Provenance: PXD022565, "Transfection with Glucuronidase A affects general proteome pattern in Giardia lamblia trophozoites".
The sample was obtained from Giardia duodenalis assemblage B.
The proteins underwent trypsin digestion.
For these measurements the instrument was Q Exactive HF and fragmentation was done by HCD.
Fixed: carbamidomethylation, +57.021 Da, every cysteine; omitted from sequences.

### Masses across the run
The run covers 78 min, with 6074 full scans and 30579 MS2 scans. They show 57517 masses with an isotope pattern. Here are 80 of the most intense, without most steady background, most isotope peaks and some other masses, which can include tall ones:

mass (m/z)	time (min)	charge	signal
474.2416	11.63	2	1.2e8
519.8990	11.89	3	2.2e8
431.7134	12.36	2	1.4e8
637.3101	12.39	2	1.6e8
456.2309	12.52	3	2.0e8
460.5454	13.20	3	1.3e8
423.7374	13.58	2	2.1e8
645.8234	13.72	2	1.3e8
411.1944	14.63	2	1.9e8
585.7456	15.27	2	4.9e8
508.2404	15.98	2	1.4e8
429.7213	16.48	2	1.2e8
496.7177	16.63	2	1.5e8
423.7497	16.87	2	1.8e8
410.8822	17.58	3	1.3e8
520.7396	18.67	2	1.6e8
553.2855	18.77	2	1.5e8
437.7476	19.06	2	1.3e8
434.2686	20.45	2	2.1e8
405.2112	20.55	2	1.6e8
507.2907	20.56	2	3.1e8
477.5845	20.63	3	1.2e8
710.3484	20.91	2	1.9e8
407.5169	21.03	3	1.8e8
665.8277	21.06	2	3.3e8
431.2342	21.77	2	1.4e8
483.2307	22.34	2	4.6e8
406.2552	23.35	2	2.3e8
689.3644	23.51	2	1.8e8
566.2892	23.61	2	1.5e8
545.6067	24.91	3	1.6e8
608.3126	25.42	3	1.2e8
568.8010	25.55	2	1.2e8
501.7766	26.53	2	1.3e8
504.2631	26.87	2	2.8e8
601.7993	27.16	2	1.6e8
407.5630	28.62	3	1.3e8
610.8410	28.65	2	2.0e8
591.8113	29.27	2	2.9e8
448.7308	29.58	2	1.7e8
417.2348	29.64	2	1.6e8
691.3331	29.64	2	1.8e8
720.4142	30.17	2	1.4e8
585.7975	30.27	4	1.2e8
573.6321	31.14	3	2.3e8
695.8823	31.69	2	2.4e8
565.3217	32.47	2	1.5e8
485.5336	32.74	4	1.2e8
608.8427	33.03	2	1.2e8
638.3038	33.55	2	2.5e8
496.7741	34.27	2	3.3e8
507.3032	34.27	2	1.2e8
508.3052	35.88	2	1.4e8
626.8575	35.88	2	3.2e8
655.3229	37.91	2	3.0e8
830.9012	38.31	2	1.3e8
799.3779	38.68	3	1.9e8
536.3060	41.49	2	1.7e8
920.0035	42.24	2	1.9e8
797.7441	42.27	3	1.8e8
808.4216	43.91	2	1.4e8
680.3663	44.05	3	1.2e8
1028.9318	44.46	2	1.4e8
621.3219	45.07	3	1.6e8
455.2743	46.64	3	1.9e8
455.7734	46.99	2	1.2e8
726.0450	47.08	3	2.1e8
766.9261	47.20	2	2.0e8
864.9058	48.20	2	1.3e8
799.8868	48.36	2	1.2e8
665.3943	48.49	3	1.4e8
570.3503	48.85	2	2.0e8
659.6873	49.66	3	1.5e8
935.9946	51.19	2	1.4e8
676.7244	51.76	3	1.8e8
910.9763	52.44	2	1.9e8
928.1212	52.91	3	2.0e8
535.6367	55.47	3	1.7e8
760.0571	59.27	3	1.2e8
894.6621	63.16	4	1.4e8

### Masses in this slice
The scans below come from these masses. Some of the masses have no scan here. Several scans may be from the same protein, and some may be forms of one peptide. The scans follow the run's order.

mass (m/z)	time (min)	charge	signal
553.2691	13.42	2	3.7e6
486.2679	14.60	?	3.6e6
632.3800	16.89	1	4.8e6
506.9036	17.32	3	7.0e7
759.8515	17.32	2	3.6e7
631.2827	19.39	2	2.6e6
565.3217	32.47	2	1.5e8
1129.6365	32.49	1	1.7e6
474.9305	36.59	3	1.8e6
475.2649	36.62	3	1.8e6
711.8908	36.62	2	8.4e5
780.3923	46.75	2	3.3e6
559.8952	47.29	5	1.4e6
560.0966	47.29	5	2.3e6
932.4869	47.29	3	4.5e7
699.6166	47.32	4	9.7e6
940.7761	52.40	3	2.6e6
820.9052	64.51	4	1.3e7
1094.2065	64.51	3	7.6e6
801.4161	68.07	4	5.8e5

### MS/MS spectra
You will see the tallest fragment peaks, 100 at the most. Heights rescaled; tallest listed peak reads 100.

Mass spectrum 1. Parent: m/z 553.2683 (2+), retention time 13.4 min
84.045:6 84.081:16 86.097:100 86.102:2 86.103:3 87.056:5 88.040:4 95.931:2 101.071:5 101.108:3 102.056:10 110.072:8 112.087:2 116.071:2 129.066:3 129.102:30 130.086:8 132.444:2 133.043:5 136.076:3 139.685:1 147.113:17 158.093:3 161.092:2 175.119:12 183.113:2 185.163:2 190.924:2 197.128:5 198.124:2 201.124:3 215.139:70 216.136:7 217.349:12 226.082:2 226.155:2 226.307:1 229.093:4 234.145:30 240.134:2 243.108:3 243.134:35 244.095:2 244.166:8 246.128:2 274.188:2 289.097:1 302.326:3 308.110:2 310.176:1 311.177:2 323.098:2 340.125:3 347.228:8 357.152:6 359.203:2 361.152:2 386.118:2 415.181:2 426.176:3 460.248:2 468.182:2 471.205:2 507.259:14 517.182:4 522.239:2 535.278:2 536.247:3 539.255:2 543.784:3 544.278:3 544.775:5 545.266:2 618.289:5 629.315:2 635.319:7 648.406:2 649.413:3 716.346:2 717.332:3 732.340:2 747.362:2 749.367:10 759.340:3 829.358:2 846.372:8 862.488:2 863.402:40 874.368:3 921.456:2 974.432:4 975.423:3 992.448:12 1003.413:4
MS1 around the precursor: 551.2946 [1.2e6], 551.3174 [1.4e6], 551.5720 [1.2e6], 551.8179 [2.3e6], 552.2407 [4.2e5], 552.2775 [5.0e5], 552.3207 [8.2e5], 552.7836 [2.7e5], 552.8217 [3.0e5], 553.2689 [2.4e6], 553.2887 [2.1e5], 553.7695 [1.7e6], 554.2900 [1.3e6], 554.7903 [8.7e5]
Explained peaks:
* 84.045 = imm E-H2O
* 84.081 = imm K-NH3
* 86.097 = imm L/I
* 87.056 = imm N
* 101.071 = imm Q
* 101.108 = imm K
* 102.056 = imm E
* 129.102 = y1-H2O
* 130.086 = y1-NH3
* 133.043 = imm C(cam)
* 147.113 = y1
* 183.113 = int IS-H2O
* 201.124 = int IS
* 215.139 = a2
* 216.136 = y2-H2O
* 226.082 = int EN-H2O
* 229.093 = int NN
* 234.145 = y2
* 243.108 = int NQ
* 243.134 = b2
* 244.095 = int EN
* 289.097 = int QC
* 347.228 = y3
* 357.152 = int NNQ
* 361.152 = int CIS
* 507.259 = y4
* 517.182 = int NNQC
* 618.289 = y5-NH3
* 635.319 = y5
* 732.340 = y6-NH3
* 749.367 = y6
* 846.372 = y7-NH3
* 863.402 = y7
* 974.432 = y8-H2O
* 975.423 = y8-NH3
* 992.448 = y8
Candidate: LENNQCISK (0.99)

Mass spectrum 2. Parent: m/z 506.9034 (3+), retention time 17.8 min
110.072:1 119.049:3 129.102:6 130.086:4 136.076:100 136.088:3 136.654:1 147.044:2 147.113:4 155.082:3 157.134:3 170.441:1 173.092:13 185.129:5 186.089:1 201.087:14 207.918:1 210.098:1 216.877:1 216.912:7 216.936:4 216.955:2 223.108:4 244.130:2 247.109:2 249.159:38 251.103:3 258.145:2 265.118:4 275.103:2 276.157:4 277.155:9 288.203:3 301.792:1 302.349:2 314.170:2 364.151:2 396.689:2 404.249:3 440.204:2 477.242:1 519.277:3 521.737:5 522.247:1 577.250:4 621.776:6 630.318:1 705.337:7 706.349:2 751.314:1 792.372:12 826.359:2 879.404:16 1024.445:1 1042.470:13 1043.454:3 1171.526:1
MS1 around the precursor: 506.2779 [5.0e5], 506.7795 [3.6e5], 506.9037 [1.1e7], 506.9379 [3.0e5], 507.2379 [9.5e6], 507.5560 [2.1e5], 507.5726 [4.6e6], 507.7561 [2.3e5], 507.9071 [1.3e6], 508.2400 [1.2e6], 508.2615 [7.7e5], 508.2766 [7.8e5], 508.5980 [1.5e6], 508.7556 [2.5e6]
Explained peaks:
* 129.102 = y1-H2O
* 130.086 = y1-NH3
* 136.076 = imm Y
* 147.113 = y1
* 157.134 = int LA-CO
* 173.092 = int AE-CO
* 185.129 = int LA
* 201.087 = int AE
* 223.108 = int YS-CO
* 244.130 = int DK
* 249.159 = a2
* 251.103 = int YS
* 258.145 = y2-H2O
* 276.157 = y2
* 277.155 = b2
* 314.170 = int LAE
* 364.151 = int AEY
* 396.689 = y7^2
* 404.249 = y3
* 440.204 = y8^2
* 519.277 = y4
* 521.737 = y9^2
* 577.250 = y10-H2O^2
* 621.776 = y11^2
* 705.337 = y6
* 792.372 = y7
* 879.404 = y8
* 1042.470 = y9
Candidate: YLAEYSSGEDKEK (0.99)
From: 14-3-3 protein (QR46_1908, A0A132NVK0)

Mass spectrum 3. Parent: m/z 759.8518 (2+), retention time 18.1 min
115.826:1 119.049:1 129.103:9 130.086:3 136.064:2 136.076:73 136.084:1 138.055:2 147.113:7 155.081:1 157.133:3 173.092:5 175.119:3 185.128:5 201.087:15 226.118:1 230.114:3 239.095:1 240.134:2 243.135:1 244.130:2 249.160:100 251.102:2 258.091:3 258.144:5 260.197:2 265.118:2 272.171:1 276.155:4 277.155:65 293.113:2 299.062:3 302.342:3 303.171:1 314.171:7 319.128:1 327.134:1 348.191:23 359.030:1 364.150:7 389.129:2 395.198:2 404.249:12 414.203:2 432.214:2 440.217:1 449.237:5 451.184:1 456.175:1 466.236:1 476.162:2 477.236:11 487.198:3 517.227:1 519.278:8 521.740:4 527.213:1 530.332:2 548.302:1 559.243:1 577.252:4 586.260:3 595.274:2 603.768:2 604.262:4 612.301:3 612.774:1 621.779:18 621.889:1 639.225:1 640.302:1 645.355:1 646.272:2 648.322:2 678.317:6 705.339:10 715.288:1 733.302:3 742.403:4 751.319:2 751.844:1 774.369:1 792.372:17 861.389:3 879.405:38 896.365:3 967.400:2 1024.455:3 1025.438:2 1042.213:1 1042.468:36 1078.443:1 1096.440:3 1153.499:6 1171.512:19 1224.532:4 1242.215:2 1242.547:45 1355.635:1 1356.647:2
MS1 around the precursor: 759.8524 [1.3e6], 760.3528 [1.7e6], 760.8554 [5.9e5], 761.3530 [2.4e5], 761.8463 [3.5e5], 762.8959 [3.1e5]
The same neutral mass as scan 2, in a different charge state and at about the same time. The peaks in common include that scan's y3, y4, y6, y7, y8, y9, y9^2 and y11^2.
Explained peaks:
* 129.103 = y1-H2O
* 130.086 = y1-NH3
* 136.076 = imm Y
* 147.113 = y1
* 157.133 = int LA-CO
* 173.092 = int AE-CO
* 185.128 = int LA
* 201.087 = int AE
* 244.130 = int DK
* 249.160 = a2
* 251.102 = int YS
* 258.144 = y2-H2O
* 265.118 = int EY-CO
* 276.155 = y2
* 277.155 = b2
* 293.113 = int EY
* 314.171 = int LAE
* 348.191 = b3
* 364.150 = int AEY
* 389.129 = int SGED
* 404.249 = y3
* 449.237 = a4
* 451.184 = int AEYS
* 477.236 = b4
* 519.278 = y4
* 521.740 = y9^2
* 577.252 = y10-H2O^2
* 586.260 = y10^2
* 612.301 = a5
* 612.774 = y11-H2O^2
* 621.779 = y11^2
* 640.302 = b5
* 648.322 = y5
* 678.317 = y12^2
* 705.339 = y6
* 774.369 = y7-H2O
* 792.372 = y7
* 861.389 = y8-H2O
* 879.405 = y8
* 1024.455 = y9-H2O
* 1025.438 = y9-NH3
* 1042.468 = y9
* 1153.499 = y10-H2O
* 1171.512 = y10
* 1224.532 = y11-H2O
* 1242.547 = y11
* 1355.635 = y12
* 1356.647 = y12 M+1
Candidate: YLAEYSSGEDKEK (0.99)
From: 14-3-3 protein (QR46_1908, A0A132NVK0)

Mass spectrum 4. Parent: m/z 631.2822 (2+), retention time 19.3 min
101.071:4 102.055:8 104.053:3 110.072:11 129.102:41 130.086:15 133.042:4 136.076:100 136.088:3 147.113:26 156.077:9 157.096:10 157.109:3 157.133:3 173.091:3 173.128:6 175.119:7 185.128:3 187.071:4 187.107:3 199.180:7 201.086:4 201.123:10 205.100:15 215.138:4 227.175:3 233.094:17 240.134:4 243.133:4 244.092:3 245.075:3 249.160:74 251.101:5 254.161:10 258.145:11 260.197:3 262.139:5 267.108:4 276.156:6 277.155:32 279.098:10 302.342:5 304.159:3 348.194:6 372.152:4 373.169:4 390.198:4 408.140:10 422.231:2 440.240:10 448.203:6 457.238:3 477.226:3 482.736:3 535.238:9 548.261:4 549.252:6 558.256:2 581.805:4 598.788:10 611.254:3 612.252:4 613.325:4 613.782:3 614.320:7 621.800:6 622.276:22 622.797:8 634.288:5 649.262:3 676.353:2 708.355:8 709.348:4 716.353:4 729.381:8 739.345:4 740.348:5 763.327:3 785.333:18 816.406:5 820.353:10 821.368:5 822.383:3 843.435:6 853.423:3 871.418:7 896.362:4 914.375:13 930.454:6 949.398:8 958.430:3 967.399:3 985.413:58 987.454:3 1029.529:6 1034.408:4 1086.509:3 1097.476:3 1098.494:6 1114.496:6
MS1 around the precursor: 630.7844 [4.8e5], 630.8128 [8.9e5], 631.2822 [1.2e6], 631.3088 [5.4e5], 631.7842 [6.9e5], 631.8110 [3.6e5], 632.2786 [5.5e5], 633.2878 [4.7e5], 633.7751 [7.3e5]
Against scan 2, this peptide measures about 257.14 Da lighter. The peaks in common include that scan's b2 and y1. Shifted by that mass: that scan's y4 to 262.139 (y2 here), y6 to 448.203 (y4 here), y7 to 535.238 (y5 here), y8 to 622.276 (y6 here), y9 to 785.333 (y7 here).
Explained peaks:
* 102.055 = imm E
* 129.102 = y1-H2O
* 130.086 = y1-NH3
* 136.076 = imm Y
* 147.113 = y1
* 157.133 = int LA-CO
* 173.091 = int AE-CO
* 185.128 = int LA
* 187.071 = int GE
* 201.086 = int AE
* 233.094 = int YS-H2O
* 245.075 = int ED
* 249.160 = a2
* 251.101 = int YS
* 262.139 = y2
* 277.155 = b2
* 348.194 = b3
* 373.169 = y3-H2O
* 448.203 = y4
* 535.238 = y5
* 622.276 = y6
* 785.333 = y7
* 896.362 = y8-H2O
* 914.375 = y8
* 967.399 = y9-H2O
* 985.413 = y9
* 1098.494 = y10
Candidate: YLAEYSSGEDK (0.99)
From: 14-3-3 protein (QR46_1908, A0A132NVK0)

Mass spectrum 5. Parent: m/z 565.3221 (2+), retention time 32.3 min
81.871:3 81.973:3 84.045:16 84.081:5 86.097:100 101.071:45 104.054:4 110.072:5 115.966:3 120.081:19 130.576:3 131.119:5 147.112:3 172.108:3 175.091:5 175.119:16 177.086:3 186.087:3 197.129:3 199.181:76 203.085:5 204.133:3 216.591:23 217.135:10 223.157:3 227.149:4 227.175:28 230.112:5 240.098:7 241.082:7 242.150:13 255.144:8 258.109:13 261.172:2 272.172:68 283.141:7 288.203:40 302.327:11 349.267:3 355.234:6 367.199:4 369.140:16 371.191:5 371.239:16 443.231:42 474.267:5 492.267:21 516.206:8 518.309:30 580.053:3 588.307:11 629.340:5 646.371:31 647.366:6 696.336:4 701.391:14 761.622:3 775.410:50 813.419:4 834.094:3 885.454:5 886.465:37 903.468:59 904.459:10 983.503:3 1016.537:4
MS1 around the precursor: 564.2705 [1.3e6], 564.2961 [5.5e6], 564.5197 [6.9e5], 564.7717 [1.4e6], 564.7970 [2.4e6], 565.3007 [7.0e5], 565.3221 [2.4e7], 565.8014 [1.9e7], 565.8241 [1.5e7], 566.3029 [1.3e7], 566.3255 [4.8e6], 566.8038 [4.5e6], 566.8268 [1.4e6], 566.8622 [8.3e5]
Explained peaks:
* 84.045 = imm E-H2O
* 86.097 = imm L/I
* 101.071 = imm Q
* 120.081 = imm F
* 175.119 = y1
* 197.129 = int VP
* 199.181 = a2
* 227.175 = b2
* 230.112 = int QE-CO
* 240.098 = int QE-H2O
* 242.150 = int LQ
* 255.144 = y2-NH3
* 258.109 = int QE
* 272.172 = y2
* 355.234 = b3
* 371.191 = int LQE
* 371.239 = y3
* 443.231 = y7-H2O^2
* 518.309 = y4
* 629.340 = y5-NH3
* 646.371 = y5
* 775.410 = y6
* 885.454 = y7-H2O
* 903.468 = y7
Candidate: LLQEQFVPR (0.99)
From: 14-3-3 protein (QR46_1908, A0A132NVK0)

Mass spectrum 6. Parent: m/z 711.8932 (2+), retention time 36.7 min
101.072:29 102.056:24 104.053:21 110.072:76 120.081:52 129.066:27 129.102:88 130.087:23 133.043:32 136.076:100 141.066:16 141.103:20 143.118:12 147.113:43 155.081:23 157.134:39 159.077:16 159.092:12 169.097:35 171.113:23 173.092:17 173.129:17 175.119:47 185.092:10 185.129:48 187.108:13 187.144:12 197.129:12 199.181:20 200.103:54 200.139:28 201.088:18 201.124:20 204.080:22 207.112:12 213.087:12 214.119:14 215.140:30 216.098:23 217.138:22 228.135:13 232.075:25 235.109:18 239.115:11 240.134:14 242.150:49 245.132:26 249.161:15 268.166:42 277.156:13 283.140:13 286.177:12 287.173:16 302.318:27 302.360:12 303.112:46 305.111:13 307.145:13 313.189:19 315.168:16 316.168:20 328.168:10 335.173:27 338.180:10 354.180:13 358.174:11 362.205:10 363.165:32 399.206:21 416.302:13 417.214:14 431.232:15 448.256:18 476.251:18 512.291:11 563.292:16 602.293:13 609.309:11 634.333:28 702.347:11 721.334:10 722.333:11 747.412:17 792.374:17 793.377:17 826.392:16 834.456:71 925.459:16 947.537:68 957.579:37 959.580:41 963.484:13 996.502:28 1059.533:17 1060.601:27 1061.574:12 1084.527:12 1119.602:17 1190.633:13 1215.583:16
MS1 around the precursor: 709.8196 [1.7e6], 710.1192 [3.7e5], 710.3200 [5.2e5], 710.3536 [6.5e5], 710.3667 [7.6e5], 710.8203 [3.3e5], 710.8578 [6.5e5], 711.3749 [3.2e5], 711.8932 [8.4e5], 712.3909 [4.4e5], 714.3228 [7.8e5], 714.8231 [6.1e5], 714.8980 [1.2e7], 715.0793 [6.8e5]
Explained peaks:
* 101.072 = a2
* 129.066 = b2
* 129.102 = y1-H2O
* 130.087 = y1-NH3
* 133.043 = imm C(cam)
* 136.076 = imm Y
* 147.113 = y1
* 200.103 = b3
* 335.173 = a4
* 363.165 = b4
* 448.256 = a5
* 476.251 = b5
* 563.292 = y4
* 634.333 = y5
* 747.412 = y6
* 834.456 = y7
* 947.537 = y8
Candidate: GAAYLLSLACQKK (0.99)

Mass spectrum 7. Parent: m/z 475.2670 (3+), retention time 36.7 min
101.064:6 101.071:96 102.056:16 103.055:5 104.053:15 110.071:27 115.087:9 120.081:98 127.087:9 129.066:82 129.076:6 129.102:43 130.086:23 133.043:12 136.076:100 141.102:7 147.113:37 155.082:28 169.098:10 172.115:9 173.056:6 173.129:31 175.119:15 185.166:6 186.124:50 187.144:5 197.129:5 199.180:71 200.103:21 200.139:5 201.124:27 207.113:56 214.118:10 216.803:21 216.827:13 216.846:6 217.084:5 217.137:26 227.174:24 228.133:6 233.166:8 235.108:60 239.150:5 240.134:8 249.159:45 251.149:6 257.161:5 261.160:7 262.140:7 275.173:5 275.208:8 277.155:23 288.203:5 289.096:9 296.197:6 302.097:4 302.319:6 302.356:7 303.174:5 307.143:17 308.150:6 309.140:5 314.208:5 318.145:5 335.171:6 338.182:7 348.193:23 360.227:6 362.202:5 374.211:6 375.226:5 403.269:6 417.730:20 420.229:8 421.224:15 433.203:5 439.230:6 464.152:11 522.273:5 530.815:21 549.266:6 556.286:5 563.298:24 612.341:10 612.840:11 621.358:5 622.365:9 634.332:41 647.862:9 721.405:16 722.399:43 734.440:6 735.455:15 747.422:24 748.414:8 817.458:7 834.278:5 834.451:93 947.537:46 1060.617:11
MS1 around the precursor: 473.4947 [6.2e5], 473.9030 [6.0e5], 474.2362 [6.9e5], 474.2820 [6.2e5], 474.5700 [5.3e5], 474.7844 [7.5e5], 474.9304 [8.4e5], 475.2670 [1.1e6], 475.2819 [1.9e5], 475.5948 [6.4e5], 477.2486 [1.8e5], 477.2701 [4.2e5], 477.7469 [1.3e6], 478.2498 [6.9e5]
Explained peaks:
* 101.071 = a2
* 129.066 = b2
* 129.102 = y1-H2O
* 130.086 = y1-NH3
* 133.043 = imm C(cam)
* 136.076 = imm Y
* 147.113 = y1
* 200.103 = b3
* 275.208 = y2
* 296.197 = int LLS-H2O
* 314.208 = int LLS
* 348.193 = int AYL
* 374.211 = y6^2
* 403.269 = y3
* 417.730 = y7^2
* 530.815 = y9^2
* 563.298 = y4
* 612.341 = y10^2
* 612.840 = y10^2 M+1
* 634.332 = y5
* 647.862 = y11^2
* 747.422 = y6
* 834.451 = y7
* 947.537 = y8
* 1060.617 = y9
Candidate: GAAYLLSLACQKK via the M+1 peak (0.99)

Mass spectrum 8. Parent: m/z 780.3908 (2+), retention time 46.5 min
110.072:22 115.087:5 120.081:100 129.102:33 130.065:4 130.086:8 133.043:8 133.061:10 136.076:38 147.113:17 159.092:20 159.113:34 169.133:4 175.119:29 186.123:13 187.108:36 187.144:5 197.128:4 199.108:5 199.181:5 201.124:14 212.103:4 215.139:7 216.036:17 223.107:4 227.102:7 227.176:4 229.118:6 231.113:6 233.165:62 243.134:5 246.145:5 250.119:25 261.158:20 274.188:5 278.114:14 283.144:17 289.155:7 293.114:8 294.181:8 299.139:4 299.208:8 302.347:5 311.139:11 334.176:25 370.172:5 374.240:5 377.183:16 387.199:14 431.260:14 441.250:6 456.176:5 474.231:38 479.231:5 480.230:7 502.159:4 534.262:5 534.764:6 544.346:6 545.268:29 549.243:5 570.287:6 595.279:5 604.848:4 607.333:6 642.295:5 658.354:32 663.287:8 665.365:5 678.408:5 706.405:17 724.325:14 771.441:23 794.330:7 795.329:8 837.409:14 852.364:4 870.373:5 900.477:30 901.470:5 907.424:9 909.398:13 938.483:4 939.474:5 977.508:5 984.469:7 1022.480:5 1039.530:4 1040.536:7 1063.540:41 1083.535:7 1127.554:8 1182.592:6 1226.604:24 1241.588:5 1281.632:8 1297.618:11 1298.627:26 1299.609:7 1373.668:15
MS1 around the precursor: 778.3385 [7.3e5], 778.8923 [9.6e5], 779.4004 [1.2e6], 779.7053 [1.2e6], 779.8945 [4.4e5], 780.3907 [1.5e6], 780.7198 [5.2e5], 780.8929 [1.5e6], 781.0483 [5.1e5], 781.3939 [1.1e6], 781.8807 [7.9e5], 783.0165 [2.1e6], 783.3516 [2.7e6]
Explained peaks:
* 120.081 = imm F
* 136.076 = imm Y
* 159.113 = a2
* 175.119 = y1
* 187.108 = b2
* 199.181 = int IL-CO
* 215.139 = int EI-CO
* 227.176 = int IL
* 243.134 = int EI
* 283.144 = int FY-CO
* 293.114 = int YE
* 311.139 = int FY
* 334.176 = b3
* 370.172 = y3-NH3
* 387.199 = y3
* 456.176 = int YYE
* 474.231 = y4
* 479.231 = b4-H2O
* 545.268 = y5
* 642.295 = b5-H2O
* 658.354 = y6
* 771.441 = y7
* 900.477 = y8
* 1063.540 = y9
* 1226.604 = y10
* 1373.668 = y11
Candidate: SVFYYEILASPDR (0.99)
From: 14-3-3 protein (QR46_1908, A0A132NVK0)

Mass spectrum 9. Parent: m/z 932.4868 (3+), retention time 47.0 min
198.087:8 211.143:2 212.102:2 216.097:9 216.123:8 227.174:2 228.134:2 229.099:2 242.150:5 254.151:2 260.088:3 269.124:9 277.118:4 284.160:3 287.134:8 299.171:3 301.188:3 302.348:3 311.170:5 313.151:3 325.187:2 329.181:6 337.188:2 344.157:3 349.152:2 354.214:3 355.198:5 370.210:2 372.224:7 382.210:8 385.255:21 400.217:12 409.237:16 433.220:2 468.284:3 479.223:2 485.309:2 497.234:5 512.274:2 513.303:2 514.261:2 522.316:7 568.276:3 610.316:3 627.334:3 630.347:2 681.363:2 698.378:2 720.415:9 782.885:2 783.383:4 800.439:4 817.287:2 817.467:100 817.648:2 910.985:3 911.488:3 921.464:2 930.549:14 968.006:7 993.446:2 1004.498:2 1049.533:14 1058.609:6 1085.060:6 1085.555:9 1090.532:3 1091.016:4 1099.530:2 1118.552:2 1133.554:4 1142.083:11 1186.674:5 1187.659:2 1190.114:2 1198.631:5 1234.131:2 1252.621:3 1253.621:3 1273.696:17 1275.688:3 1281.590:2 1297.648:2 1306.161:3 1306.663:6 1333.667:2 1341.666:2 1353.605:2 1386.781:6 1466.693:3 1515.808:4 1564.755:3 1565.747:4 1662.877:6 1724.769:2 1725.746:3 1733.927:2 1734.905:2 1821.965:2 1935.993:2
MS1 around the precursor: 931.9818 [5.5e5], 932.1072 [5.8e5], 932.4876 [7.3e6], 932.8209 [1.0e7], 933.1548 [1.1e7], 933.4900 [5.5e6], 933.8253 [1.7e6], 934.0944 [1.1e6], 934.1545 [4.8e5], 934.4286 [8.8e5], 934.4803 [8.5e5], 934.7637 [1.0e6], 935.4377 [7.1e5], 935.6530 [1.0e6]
Explained peaks:
* 198.087 = int SQ-H2O
* 211.143 = int LP
* 216.097 = int SQ
* 228.134 = int LN
* 242.150 = b3
* 277.118 = int FE
* 287.134 = int AGSA
* 299.171 = int ALN
* 301.188 = a4
* 311.170 = b4-H2O
* 329.181 = b4
* 344.157 = int SQQ
* 349.152 = int NAY
* 370.210 = int QQL
* 372.224 = a5
* 382.210 = b5-H2O
* 385.255 = y3
* 400.217 = b5
* 409.237 = y7^2
* 433.220 = int PPTH
* 485.309 = a6
* 513.303 = b6
* 522.316 = y4
* 610.316 = b7-NH3
* 681.363 = b8-NH3
* 698.378 = b8
* 720.415 = y6
* 800.439 = y7-NH3
* 817.467 = y7
* 910.985 = y16^2
* 911.488 = y16^2 M+1
* 930.549 = y8
* 968.006 = y17^2
* 1049.533 = y18^2
* 1058.609 = y9
* 1085.060 = y19^2
* 1085.555 = y19^2 M+1
* 1133.554 = b12
* 1142.083 = y20^2
* 1186.674 = y10
* 1190.114 = y21-NH3^2
* 1198.631 = y21^2
* 1234.131 = y22^2
* 1273.696 = y11
* 1297.648 = y24-NH3^2
* 1306.161 = y24^2
* 1306.663 = y24^2 M+1
* 1341.666 = y25^2
* 1386.781 = y12
* 1515.808 = y13
* 1662.877 = y14
* 1733.927 = y15
Candidate: IAGSALNAYNSAFEISQQLPPTHPIR (0.99)
From: 14-3-3 protein (QR46_1908, A0A132NVK0)

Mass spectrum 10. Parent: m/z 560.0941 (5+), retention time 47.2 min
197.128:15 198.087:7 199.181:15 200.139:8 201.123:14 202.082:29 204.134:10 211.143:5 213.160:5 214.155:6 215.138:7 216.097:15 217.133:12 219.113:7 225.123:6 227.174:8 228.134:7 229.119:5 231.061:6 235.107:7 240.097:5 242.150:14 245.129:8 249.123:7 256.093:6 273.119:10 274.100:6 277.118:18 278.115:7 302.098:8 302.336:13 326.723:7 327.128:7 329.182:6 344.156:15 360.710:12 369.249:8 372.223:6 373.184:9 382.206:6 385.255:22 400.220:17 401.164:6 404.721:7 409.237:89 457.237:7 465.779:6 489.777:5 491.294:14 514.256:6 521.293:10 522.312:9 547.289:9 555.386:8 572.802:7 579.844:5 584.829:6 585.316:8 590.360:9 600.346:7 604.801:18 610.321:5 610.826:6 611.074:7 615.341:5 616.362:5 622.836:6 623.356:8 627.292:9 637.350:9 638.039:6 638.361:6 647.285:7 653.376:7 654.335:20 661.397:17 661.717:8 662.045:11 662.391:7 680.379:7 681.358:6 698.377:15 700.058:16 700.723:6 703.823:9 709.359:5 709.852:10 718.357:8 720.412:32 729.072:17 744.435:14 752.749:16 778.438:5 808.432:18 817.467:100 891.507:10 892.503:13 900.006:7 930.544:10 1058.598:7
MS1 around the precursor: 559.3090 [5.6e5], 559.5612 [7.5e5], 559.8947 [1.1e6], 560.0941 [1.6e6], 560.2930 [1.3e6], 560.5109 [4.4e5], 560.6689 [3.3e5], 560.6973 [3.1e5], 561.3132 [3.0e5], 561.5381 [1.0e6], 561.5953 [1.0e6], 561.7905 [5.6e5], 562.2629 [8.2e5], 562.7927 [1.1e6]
Explained peaks:
* 198.087 = int AGS-H2O
* 214.155 = a3
* 216.097 = int AGS
* 242.150 = b3
* 273.119 = int NSA
* 329.182 = b4
* 344.156 = int SQQ
* 360.710 = y6^2
* 372.223 = a5
* 382.206 = b5-H2O
* 385.255 = y3
* 400.220 = b5
* 409.237 = y7^2
* 457.237 = int ISQQ
* 465.779 = y8^2
* 521.293 = y9-NH3^2
* 522.312 = y4
* 584.829 = y10-H2O^2
* 585.316 = y10-NH3^2
* 610.321 = b7-NH3
* 623.356 = y5
* 637.350 = y11^2
* 680.379 = b8-H2O
* 681.358 = b8-NH3
* 698.377 = b8
* 720.412 = y6
* 817.467 = y7
* 930.544 = y8
* 1058.598 = y9
Candidate: IAGSALNAYNSAFEISQQLPPTHPIR via the M+1 peak (0.70); IAGSALNAYN(+0.98)SAFEISQQLPPTHPIR (0.20)
From: 14-3-3 protein (QR46_1908, A0A132NVK0)

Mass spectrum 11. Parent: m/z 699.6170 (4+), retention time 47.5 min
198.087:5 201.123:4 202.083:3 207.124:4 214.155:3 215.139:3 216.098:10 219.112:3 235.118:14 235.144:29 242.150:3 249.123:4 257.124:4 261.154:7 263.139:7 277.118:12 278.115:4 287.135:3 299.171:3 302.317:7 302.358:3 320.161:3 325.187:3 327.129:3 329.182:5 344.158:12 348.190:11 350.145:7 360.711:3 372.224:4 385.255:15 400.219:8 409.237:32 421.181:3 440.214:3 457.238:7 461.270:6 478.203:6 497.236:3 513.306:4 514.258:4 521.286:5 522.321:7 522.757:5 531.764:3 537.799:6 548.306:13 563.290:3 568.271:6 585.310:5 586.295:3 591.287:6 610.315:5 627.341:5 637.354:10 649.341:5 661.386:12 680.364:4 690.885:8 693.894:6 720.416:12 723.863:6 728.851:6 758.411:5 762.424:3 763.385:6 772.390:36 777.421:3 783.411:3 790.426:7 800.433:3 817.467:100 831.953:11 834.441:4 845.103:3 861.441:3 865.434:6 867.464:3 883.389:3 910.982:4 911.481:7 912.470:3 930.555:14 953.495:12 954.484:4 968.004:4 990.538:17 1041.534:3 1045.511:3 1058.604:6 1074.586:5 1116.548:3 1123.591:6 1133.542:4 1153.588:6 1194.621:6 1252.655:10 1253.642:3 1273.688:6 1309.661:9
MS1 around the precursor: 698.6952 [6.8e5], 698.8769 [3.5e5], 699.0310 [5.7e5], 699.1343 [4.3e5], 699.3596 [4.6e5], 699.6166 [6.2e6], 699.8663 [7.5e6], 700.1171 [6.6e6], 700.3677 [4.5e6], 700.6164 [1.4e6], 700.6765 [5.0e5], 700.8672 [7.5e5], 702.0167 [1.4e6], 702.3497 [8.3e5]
Same neutral mass as scan 9, in a different charge state and at about the same time. Recurring here: that scan's y6, y7, y7^2, y8, y9, y11, y16^2 and y17^2.
Explained peaks:
* 198.087 = int AGS-H2O
* 214.155 = a3
* 216.098 = int AGS
* 242.150 = b3
* 287.135 = int AGSA
* 299.171 = int ALN
* 329.182 = b4
* 344.158 = int SQQ
* 360.711 = y6^2
* 372.224 = a5
* 385.255 = y3
* 400.219 = b5
* 409.237 = y7^2
* 457.238 = int ISQQ
* 513.306 = b6
* 521.286 = y9-NH3^2
* 522.321 = y4
* 610.315 = b7-NH3
* 627.341 = b7
* 637.354 = y11^2
* 680.364 = b8-H2O
* 693.894 = y12^2
* 720.416 = y6
* 758.411 = y13^2
* 800.433 = y7-NH3
* 817.467 = y7
* 831.953 = y14^2
* 861.441 = b9
* 867.464 = y15^2
* 910.982 = y16^2
* 911.481 = y16^2 M+1
* 930.555 = y8
* 968.004 = y17^2
* 1045.511 = b11-NH3
* 1058.604 = y9
* 1116.548 = b12-NH3
* 1133.542 = b12
* 1273.688 = y11
Candidate: IAGSALNAYNSAFEISQQLPPTHPIR (0.99)
From: 14-3-3 protein (QR46_1908, A0A132NVK0)

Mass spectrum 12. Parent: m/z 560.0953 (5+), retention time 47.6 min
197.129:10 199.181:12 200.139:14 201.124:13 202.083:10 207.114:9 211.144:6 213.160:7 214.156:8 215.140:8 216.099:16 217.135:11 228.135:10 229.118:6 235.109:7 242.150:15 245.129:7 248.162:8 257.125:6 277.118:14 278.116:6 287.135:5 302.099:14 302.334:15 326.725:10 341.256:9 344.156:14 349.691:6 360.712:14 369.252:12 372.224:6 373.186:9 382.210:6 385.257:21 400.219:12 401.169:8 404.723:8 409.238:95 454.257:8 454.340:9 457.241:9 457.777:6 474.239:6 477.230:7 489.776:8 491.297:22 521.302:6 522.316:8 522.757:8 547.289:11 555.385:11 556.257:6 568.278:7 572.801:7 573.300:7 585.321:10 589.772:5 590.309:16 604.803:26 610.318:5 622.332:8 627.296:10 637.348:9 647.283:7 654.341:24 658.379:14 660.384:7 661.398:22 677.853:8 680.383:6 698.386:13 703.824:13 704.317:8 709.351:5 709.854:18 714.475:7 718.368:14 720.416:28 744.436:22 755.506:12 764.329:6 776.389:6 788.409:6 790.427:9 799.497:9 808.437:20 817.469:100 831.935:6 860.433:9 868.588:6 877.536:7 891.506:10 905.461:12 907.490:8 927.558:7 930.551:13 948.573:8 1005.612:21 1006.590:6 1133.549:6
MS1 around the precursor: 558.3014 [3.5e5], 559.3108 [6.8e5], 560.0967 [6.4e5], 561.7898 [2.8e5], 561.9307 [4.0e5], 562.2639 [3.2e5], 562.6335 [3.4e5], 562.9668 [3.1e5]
Explained peaks:
* 214.156 = a3
* 216.099 = int AGS
* 242.150 = b3
* 287.135 = int AGSA
* 344.156 = int SQQ
* 360.712 = y6^2
* 372.224 = a5
* 382.210 = b5-H2O
* 385.257 = y3
* 400.219 = b5
* 409.238 = y7^2
* 457.241 = int ISQQ
* 521.302 = y9-NH3^2
* 522.316 = y4
* 585.321 = y10-NH3^2
* 610.318 = b7-NH3
* 637.348 = y11^2
* 698.386 = b8
* 720.416 = y6
* 817.469 = y7
* 930.551 = y8
* 1133.549 = b12
Candidate: IAGSALNAYNSAFEISQQLPPTHPIR via the M+1 peak (0.85)
From: 14-3-3 protein (QR46_1908, A0A132NVK0)

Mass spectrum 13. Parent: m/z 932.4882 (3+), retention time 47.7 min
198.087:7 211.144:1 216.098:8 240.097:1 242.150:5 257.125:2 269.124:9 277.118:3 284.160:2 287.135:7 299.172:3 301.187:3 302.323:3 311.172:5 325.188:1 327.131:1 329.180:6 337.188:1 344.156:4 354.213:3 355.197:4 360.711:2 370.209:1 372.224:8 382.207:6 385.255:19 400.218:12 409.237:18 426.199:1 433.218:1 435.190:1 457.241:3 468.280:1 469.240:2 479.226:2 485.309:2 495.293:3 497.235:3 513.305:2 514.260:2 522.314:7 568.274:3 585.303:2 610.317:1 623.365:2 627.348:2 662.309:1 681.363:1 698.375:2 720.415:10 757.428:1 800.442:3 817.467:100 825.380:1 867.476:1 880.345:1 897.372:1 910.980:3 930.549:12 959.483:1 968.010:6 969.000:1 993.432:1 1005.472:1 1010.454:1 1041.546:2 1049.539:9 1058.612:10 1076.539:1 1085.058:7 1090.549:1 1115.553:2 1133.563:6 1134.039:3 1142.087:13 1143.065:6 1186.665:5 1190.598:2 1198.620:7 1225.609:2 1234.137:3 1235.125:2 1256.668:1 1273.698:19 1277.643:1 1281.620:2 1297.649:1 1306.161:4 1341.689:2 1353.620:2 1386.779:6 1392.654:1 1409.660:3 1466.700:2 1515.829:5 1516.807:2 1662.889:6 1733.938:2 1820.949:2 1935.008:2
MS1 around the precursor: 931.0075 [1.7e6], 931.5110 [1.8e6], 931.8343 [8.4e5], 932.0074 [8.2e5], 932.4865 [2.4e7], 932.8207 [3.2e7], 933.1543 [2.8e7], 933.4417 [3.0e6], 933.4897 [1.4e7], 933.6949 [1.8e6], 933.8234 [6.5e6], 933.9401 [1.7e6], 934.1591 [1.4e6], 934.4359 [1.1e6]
The same neutral mass as scan 11, in a different charge state and at about the same time. Shared peaks include that scan's y7, y7^2, y8, y9, y11, y15^2, y16^2 and y17^2.
Explained peaks:
* 198.087 = int SQ-H2O
* 211.144 = int LP
* 216.098 = int SQ
* 242.150 = b3
* 257.125 = int QQ
* 277.118 = int FE
* 287.135 = int AGSA
* 299.172 = int ALN
* 301.187 = a4
* 311.172 = b4-H2O
* 329.180 = b4
* 344.156 = int SQQ
* 360.711 = y6^2
* 370.209 = int QQL
* 372.224 = a5
* 382.207 = b5-H2O
* 385.255 = y3
* 400.218 = b5
* 409.237 = y7^2
* 433.218 = int PPTH
* 435.190 = int SAFE
* 457.241 = int ISQQ
* 485.309 = a6
* 495.293 = b6-H2O
* 513.305 = b6
* 522.314 = y4
* 610.317 = b7-NH3
* 623.365 = y5
* 627.348 = b7
* 681.363 = b8-NH3
* 698.375 = b8
* 720.415 = y6
* 800.442 = y7-NH3
* 817.467 = y7
* 867.476 = y15^2
* 910.980 = y16^2
* 930.549 = y8
* 959.483 = y17-NH3^2
* 968.010 = y17^2
* 1049.539 = y18^2
* 1058.612 = y9
* 1076.539 = y19-NH3^2
* 1085.058 = y19^2
* 1115.553 = b12-H2O
* 1133.563 = b12
* 1142.087 = y20^2
* 1186.665 = y10
* 1198.620 = y21^2
* 1225.609 = y22-NH3^2
* 1234.137 = y22^2
* 1256.668 = y11-NH3
* 1273.698 = y11
* 1277.643 = y23^2
* 1297.649 = y24-NH3^2
* 1306.161 = y24^2
* 1341.689 = y25^2
* 1386.779 = y12
* 1392.654 = b14-NH3
* 1409.660 = b14
* 1515.829 = y13
* 1662.889 = y14
* 1733.938 = y15
* 1820.949 = y16
* 1935.008 = y17
Candidate: IAGSALNAYNSAFEISQQLPPTHPIR (0.99)
From: 14-3-3 protein (QR46_1908, A0A132NVK0)

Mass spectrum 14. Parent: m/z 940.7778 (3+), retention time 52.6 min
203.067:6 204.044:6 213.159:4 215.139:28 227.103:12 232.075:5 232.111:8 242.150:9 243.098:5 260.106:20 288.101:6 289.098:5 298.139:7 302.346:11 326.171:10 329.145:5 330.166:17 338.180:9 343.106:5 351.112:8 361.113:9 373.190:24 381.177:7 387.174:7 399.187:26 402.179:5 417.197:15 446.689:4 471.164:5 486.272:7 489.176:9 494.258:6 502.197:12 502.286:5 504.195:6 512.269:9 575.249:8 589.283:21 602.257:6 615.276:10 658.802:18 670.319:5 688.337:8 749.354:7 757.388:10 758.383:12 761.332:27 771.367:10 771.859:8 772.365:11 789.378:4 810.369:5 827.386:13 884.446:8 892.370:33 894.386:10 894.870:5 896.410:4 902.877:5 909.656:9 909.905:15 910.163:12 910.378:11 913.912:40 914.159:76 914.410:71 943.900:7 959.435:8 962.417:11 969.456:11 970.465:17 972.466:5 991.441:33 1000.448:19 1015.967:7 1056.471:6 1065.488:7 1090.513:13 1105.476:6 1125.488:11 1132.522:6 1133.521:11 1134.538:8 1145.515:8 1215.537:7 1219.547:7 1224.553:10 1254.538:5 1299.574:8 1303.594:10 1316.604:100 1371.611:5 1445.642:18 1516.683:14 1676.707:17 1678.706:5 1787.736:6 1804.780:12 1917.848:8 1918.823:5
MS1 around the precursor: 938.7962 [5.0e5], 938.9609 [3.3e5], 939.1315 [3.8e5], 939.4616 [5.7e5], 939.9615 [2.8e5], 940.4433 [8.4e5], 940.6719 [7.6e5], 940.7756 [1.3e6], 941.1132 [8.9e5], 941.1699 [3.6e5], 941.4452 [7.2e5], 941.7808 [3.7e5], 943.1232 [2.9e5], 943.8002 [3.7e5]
Explained peaks:
* 203.067 = int DS
* 213.159 = int VI
* 215.139 = b2
* 227.103 = int EP
* 232.075 = int CA
* 232.111 = int CV-CO
* 242.150 = int IQ
* 260.106 = int CV
* 298.139 = int AEP
* 326.171 = int PEV
* 330.166 = b3
* 338.180 = y2
* 373.190 = int ICV
* 399.187 = b4-H2O
* 402.179 = int IQC
* 417.197 = b4
* 446.689 = y7^2
* 486.272 = int ICVI
* 489.176 = int QCAE
* 512.269 = b5-H2O
* 589.283 = y4
* 658.802 = y11^2
* 761.332 = y6
* 771.367 = b7-H2O
* 772.365 = b7-H2O M+1
* 789.378 = b7
* 884.446 = b8-H2O
* 892.370 = y7
* 894.386 = y15-NH3^2
* 902.877 = y15^2
* 959.435 = y16^2
* 991.441 = y8
* 1015.967 = y17^2
* 1090.513 = y9
* 1145.515 = y19^2
* 1219.547 = y10
* 1299.574 = y11-NH3
* 1316.604 = y11
* 1445.642 = y12
* 1516.683 = y13
* 1676.707 = y14
* 1787.736 = y15-NH3
* 1804.780 = y15
* 1917.848 = y16
Candidate: TIDSICVIIQCAEPEVVMGDNHYR via the M+1 peak (0.99)

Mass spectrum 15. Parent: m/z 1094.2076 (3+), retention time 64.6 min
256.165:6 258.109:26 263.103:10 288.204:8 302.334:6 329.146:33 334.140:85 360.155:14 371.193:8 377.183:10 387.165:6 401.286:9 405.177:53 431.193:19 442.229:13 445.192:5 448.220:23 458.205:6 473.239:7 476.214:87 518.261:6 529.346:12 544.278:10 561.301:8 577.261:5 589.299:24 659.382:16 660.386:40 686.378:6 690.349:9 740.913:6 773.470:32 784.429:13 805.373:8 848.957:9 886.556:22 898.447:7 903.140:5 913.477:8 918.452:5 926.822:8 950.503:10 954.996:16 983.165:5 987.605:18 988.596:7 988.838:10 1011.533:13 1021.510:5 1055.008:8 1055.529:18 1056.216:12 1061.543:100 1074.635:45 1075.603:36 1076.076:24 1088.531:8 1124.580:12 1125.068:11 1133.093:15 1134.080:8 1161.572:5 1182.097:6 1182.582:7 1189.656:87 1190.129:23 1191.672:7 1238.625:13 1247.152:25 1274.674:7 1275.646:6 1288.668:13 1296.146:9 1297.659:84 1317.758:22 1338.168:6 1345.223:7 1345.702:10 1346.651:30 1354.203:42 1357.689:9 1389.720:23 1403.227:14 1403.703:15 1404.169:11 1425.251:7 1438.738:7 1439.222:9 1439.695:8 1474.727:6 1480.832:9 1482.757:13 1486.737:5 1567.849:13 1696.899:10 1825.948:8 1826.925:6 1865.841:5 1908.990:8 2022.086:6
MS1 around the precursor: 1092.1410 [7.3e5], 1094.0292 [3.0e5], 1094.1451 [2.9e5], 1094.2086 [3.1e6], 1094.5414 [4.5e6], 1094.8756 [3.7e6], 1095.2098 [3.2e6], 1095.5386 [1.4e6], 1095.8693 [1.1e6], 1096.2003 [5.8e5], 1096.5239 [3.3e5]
Explained peaks:
* 256.165 = int AAI
* 258.109 = int DAA
* 263.103 = int FD
* 288.204 = y2
* 334.140 = b3
* 371.193 = int DAAI
* 377.183 = a4
* 387.165 = b4-H2O
* 401.286 = y3
* 405.177 = b4
* 445.192 = int TDLD
* 448.220 = a5
* 458.205 = b5-H2O
* 476.214 = b5
* 529.346 = y4
* 561.301 = a6
* 589.299 = b6
* 659.382 = y11^2
* 660.386 = y5
* 690.349 = b7
* 740.913 = y12^2
* 773.470 = y6
* 784.429 = y13^2
* 805.373 = b8
* 848.957 = y14^2
* 886.556 = y7
* 913.477 = y15^2
* 918.452 = b9
* 954.996 = y16-H3PO4^2
* 983.165 = y25^3
* 987.605 = y8
* 1011.533 = y17-H3PO4^2
* 1021.510 = y26^3
* 1055.008 = b19-H3PO4^2
* 1061.543 = p-H3PO4^3
* 1074.635 = y9
* 1088.531 = p-NH3^3
* 1124.580 = y18^2
* 1133.093 = y19-H3PO4^2
* 1161.572 = b11
* 1182.097 = y19^2
* 1189.656 = y10
* 1238.625 = y20^2
* 1247.152 = y21-H3PO4^2
* 1274.674 = b12
* 1296.146 = y21^2
* 1297.659 = y22-H3PO4^2
* 1317.758 = y11
* 1338.168 = y22-NH3^2
* 1346.651 = y22^2
* 1354.203 = y23-H3PO4^2
* 1357.689 = b13-H3PO4
* 1389.720 = y24-H3PO4^2
* 1425.251 = y25-H3PO4^2
* 1438.738 = y24^2
* 1480.832 = y12
* 1482.757 = y26-H3PO4^2
* 1486.737 = b14-H3PO4
* 1567.849 = y13
* 1696.899 = y14
* 1825.948 = y15
* 1908.990 = y16-H3PO4
* 2022.086 = y17-H3PO4
Candidate: AFDAAITDLDKLT(+79.97)EESYKDSTLIMQLLR (0.99)
From: 14-3-3 protein (QR46_1908, A0A132NVK0)

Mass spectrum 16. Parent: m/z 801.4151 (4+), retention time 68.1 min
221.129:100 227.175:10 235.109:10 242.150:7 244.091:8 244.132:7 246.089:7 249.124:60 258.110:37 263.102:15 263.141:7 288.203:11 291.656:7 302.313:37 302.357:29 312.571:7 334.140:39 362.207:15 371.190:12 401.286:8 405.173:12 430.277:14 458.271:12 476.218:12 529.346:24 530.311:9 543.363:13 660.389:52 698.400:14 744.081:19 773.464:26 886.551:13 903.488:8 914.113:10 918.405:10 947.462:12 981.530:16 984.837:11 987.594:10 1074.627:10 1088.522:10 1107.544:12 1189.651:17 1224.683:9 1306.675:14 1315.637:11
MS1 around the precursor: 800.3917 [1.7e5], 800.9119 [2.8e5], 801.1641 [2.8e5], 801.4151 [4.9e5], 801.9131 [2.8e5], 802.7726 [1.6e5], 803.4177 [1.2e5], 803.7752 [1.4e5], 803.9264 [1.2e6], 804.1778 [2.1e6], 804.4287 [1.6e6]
Explained peaks:
* 258.110 = int DAA
* 288.203 = y2
* 334.140 = b3
* 371.190 = int DAAI
* 401.286 = y3
* 405.173 = b4
* 476.218 = b5
* 529.346 = y4
* 660.389 = y5
* 773.464 = y6
* 886.551 = y7
* 987.594 = y8
* 1074.627 = y9
* 1107.544 = b20^2
* 1189.651 = y10
* 1306.675 = y22^2
Candidate: AFDAAITDLDKLTEESYKDSTLIMQLLR via the M+2 peak (0.90)
From: 14-3-3 protein (QR46_1908, A0A132NVK0)

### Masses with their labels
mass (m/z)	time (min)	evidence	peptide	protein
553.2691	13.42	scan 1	LENNQCISK	-
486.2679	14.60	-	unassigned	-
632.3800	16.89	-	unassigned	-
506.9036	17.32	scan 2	YLAEYSSGEDKEK	14-3-3 protein (A0A132NVK0)
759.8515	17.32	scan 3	YLAEYSSGEDKEK	14-3-3 protein (A0A132NVK0)
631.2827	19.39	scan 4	YLAEYSSGEDK	14-3-3 protein (A0A132NVK0)
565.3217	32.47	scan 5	LLQEQFVPR	14-3-3 protein (A0A132NVK0)
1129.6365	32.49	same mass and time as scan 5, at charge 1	LLQEQFVPR	14-3-3 protein (A0A132NVK0)
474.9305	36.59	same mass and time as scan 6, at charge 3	GAAYLLSLACQKK	-
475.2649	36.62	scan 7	GAAYLLSLACQKK via the M+1 peak	-
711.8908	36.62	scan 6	GAAYLLSLACQKK	-
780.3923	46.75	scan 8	SVFYYEILASPDR	14-3-3 protein (A0A132NVK0)
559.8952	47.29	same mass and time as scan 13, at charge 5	IAGSALNAYNSAFEISQQLPPTHPIR	14-3-3 protein (A0A132NVK0)
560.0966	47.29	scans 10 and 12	IAGSALNAYNSAFEISQQLPPTHPIR via the M+1 peak	14-3-3 protein (A0A132NVK0)
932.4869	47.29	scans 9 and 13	IAGSALNAYNSAFEISQQLPPTHPIR	14-3-3 protein (A0A132NVK0)
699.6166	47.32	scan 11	IAGSALNAYNSAFEISQQLPPTHPIR	14-3-3 protein (A0A132NVK0)
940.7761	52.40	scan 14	TIDSICVIIQCAEPEVVMGDNHYR via the M+1 peak	-
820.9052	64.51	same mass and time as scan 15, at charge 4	AFDAAITDLDKLT(+79.97)EESYKDSTLIMQLLR	14-3-3 protein (A0A132NVK0)
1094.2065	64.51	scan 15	AFDAAITDLDKLT(+79.97)EESYKDSTLIMQLLR	14-3-3 protein (A0A132NVK0)
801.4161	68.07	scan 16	AFDAAITDLDKLTEESYKDSTLIMQLLR via the M+2 peak	14-3-3 protein (A0A132NVK0)

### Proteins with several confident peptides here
- Scans 2, 3, 4, 5, 8, 9, 10, 11, 12, 13, 15 and 16: 6 peptides of 14-3-3 protein (QR46_1908, A0A132NVK0). These scans cover residues 108-116, 136-174, 182-194 and 202-229 of its 248 residues.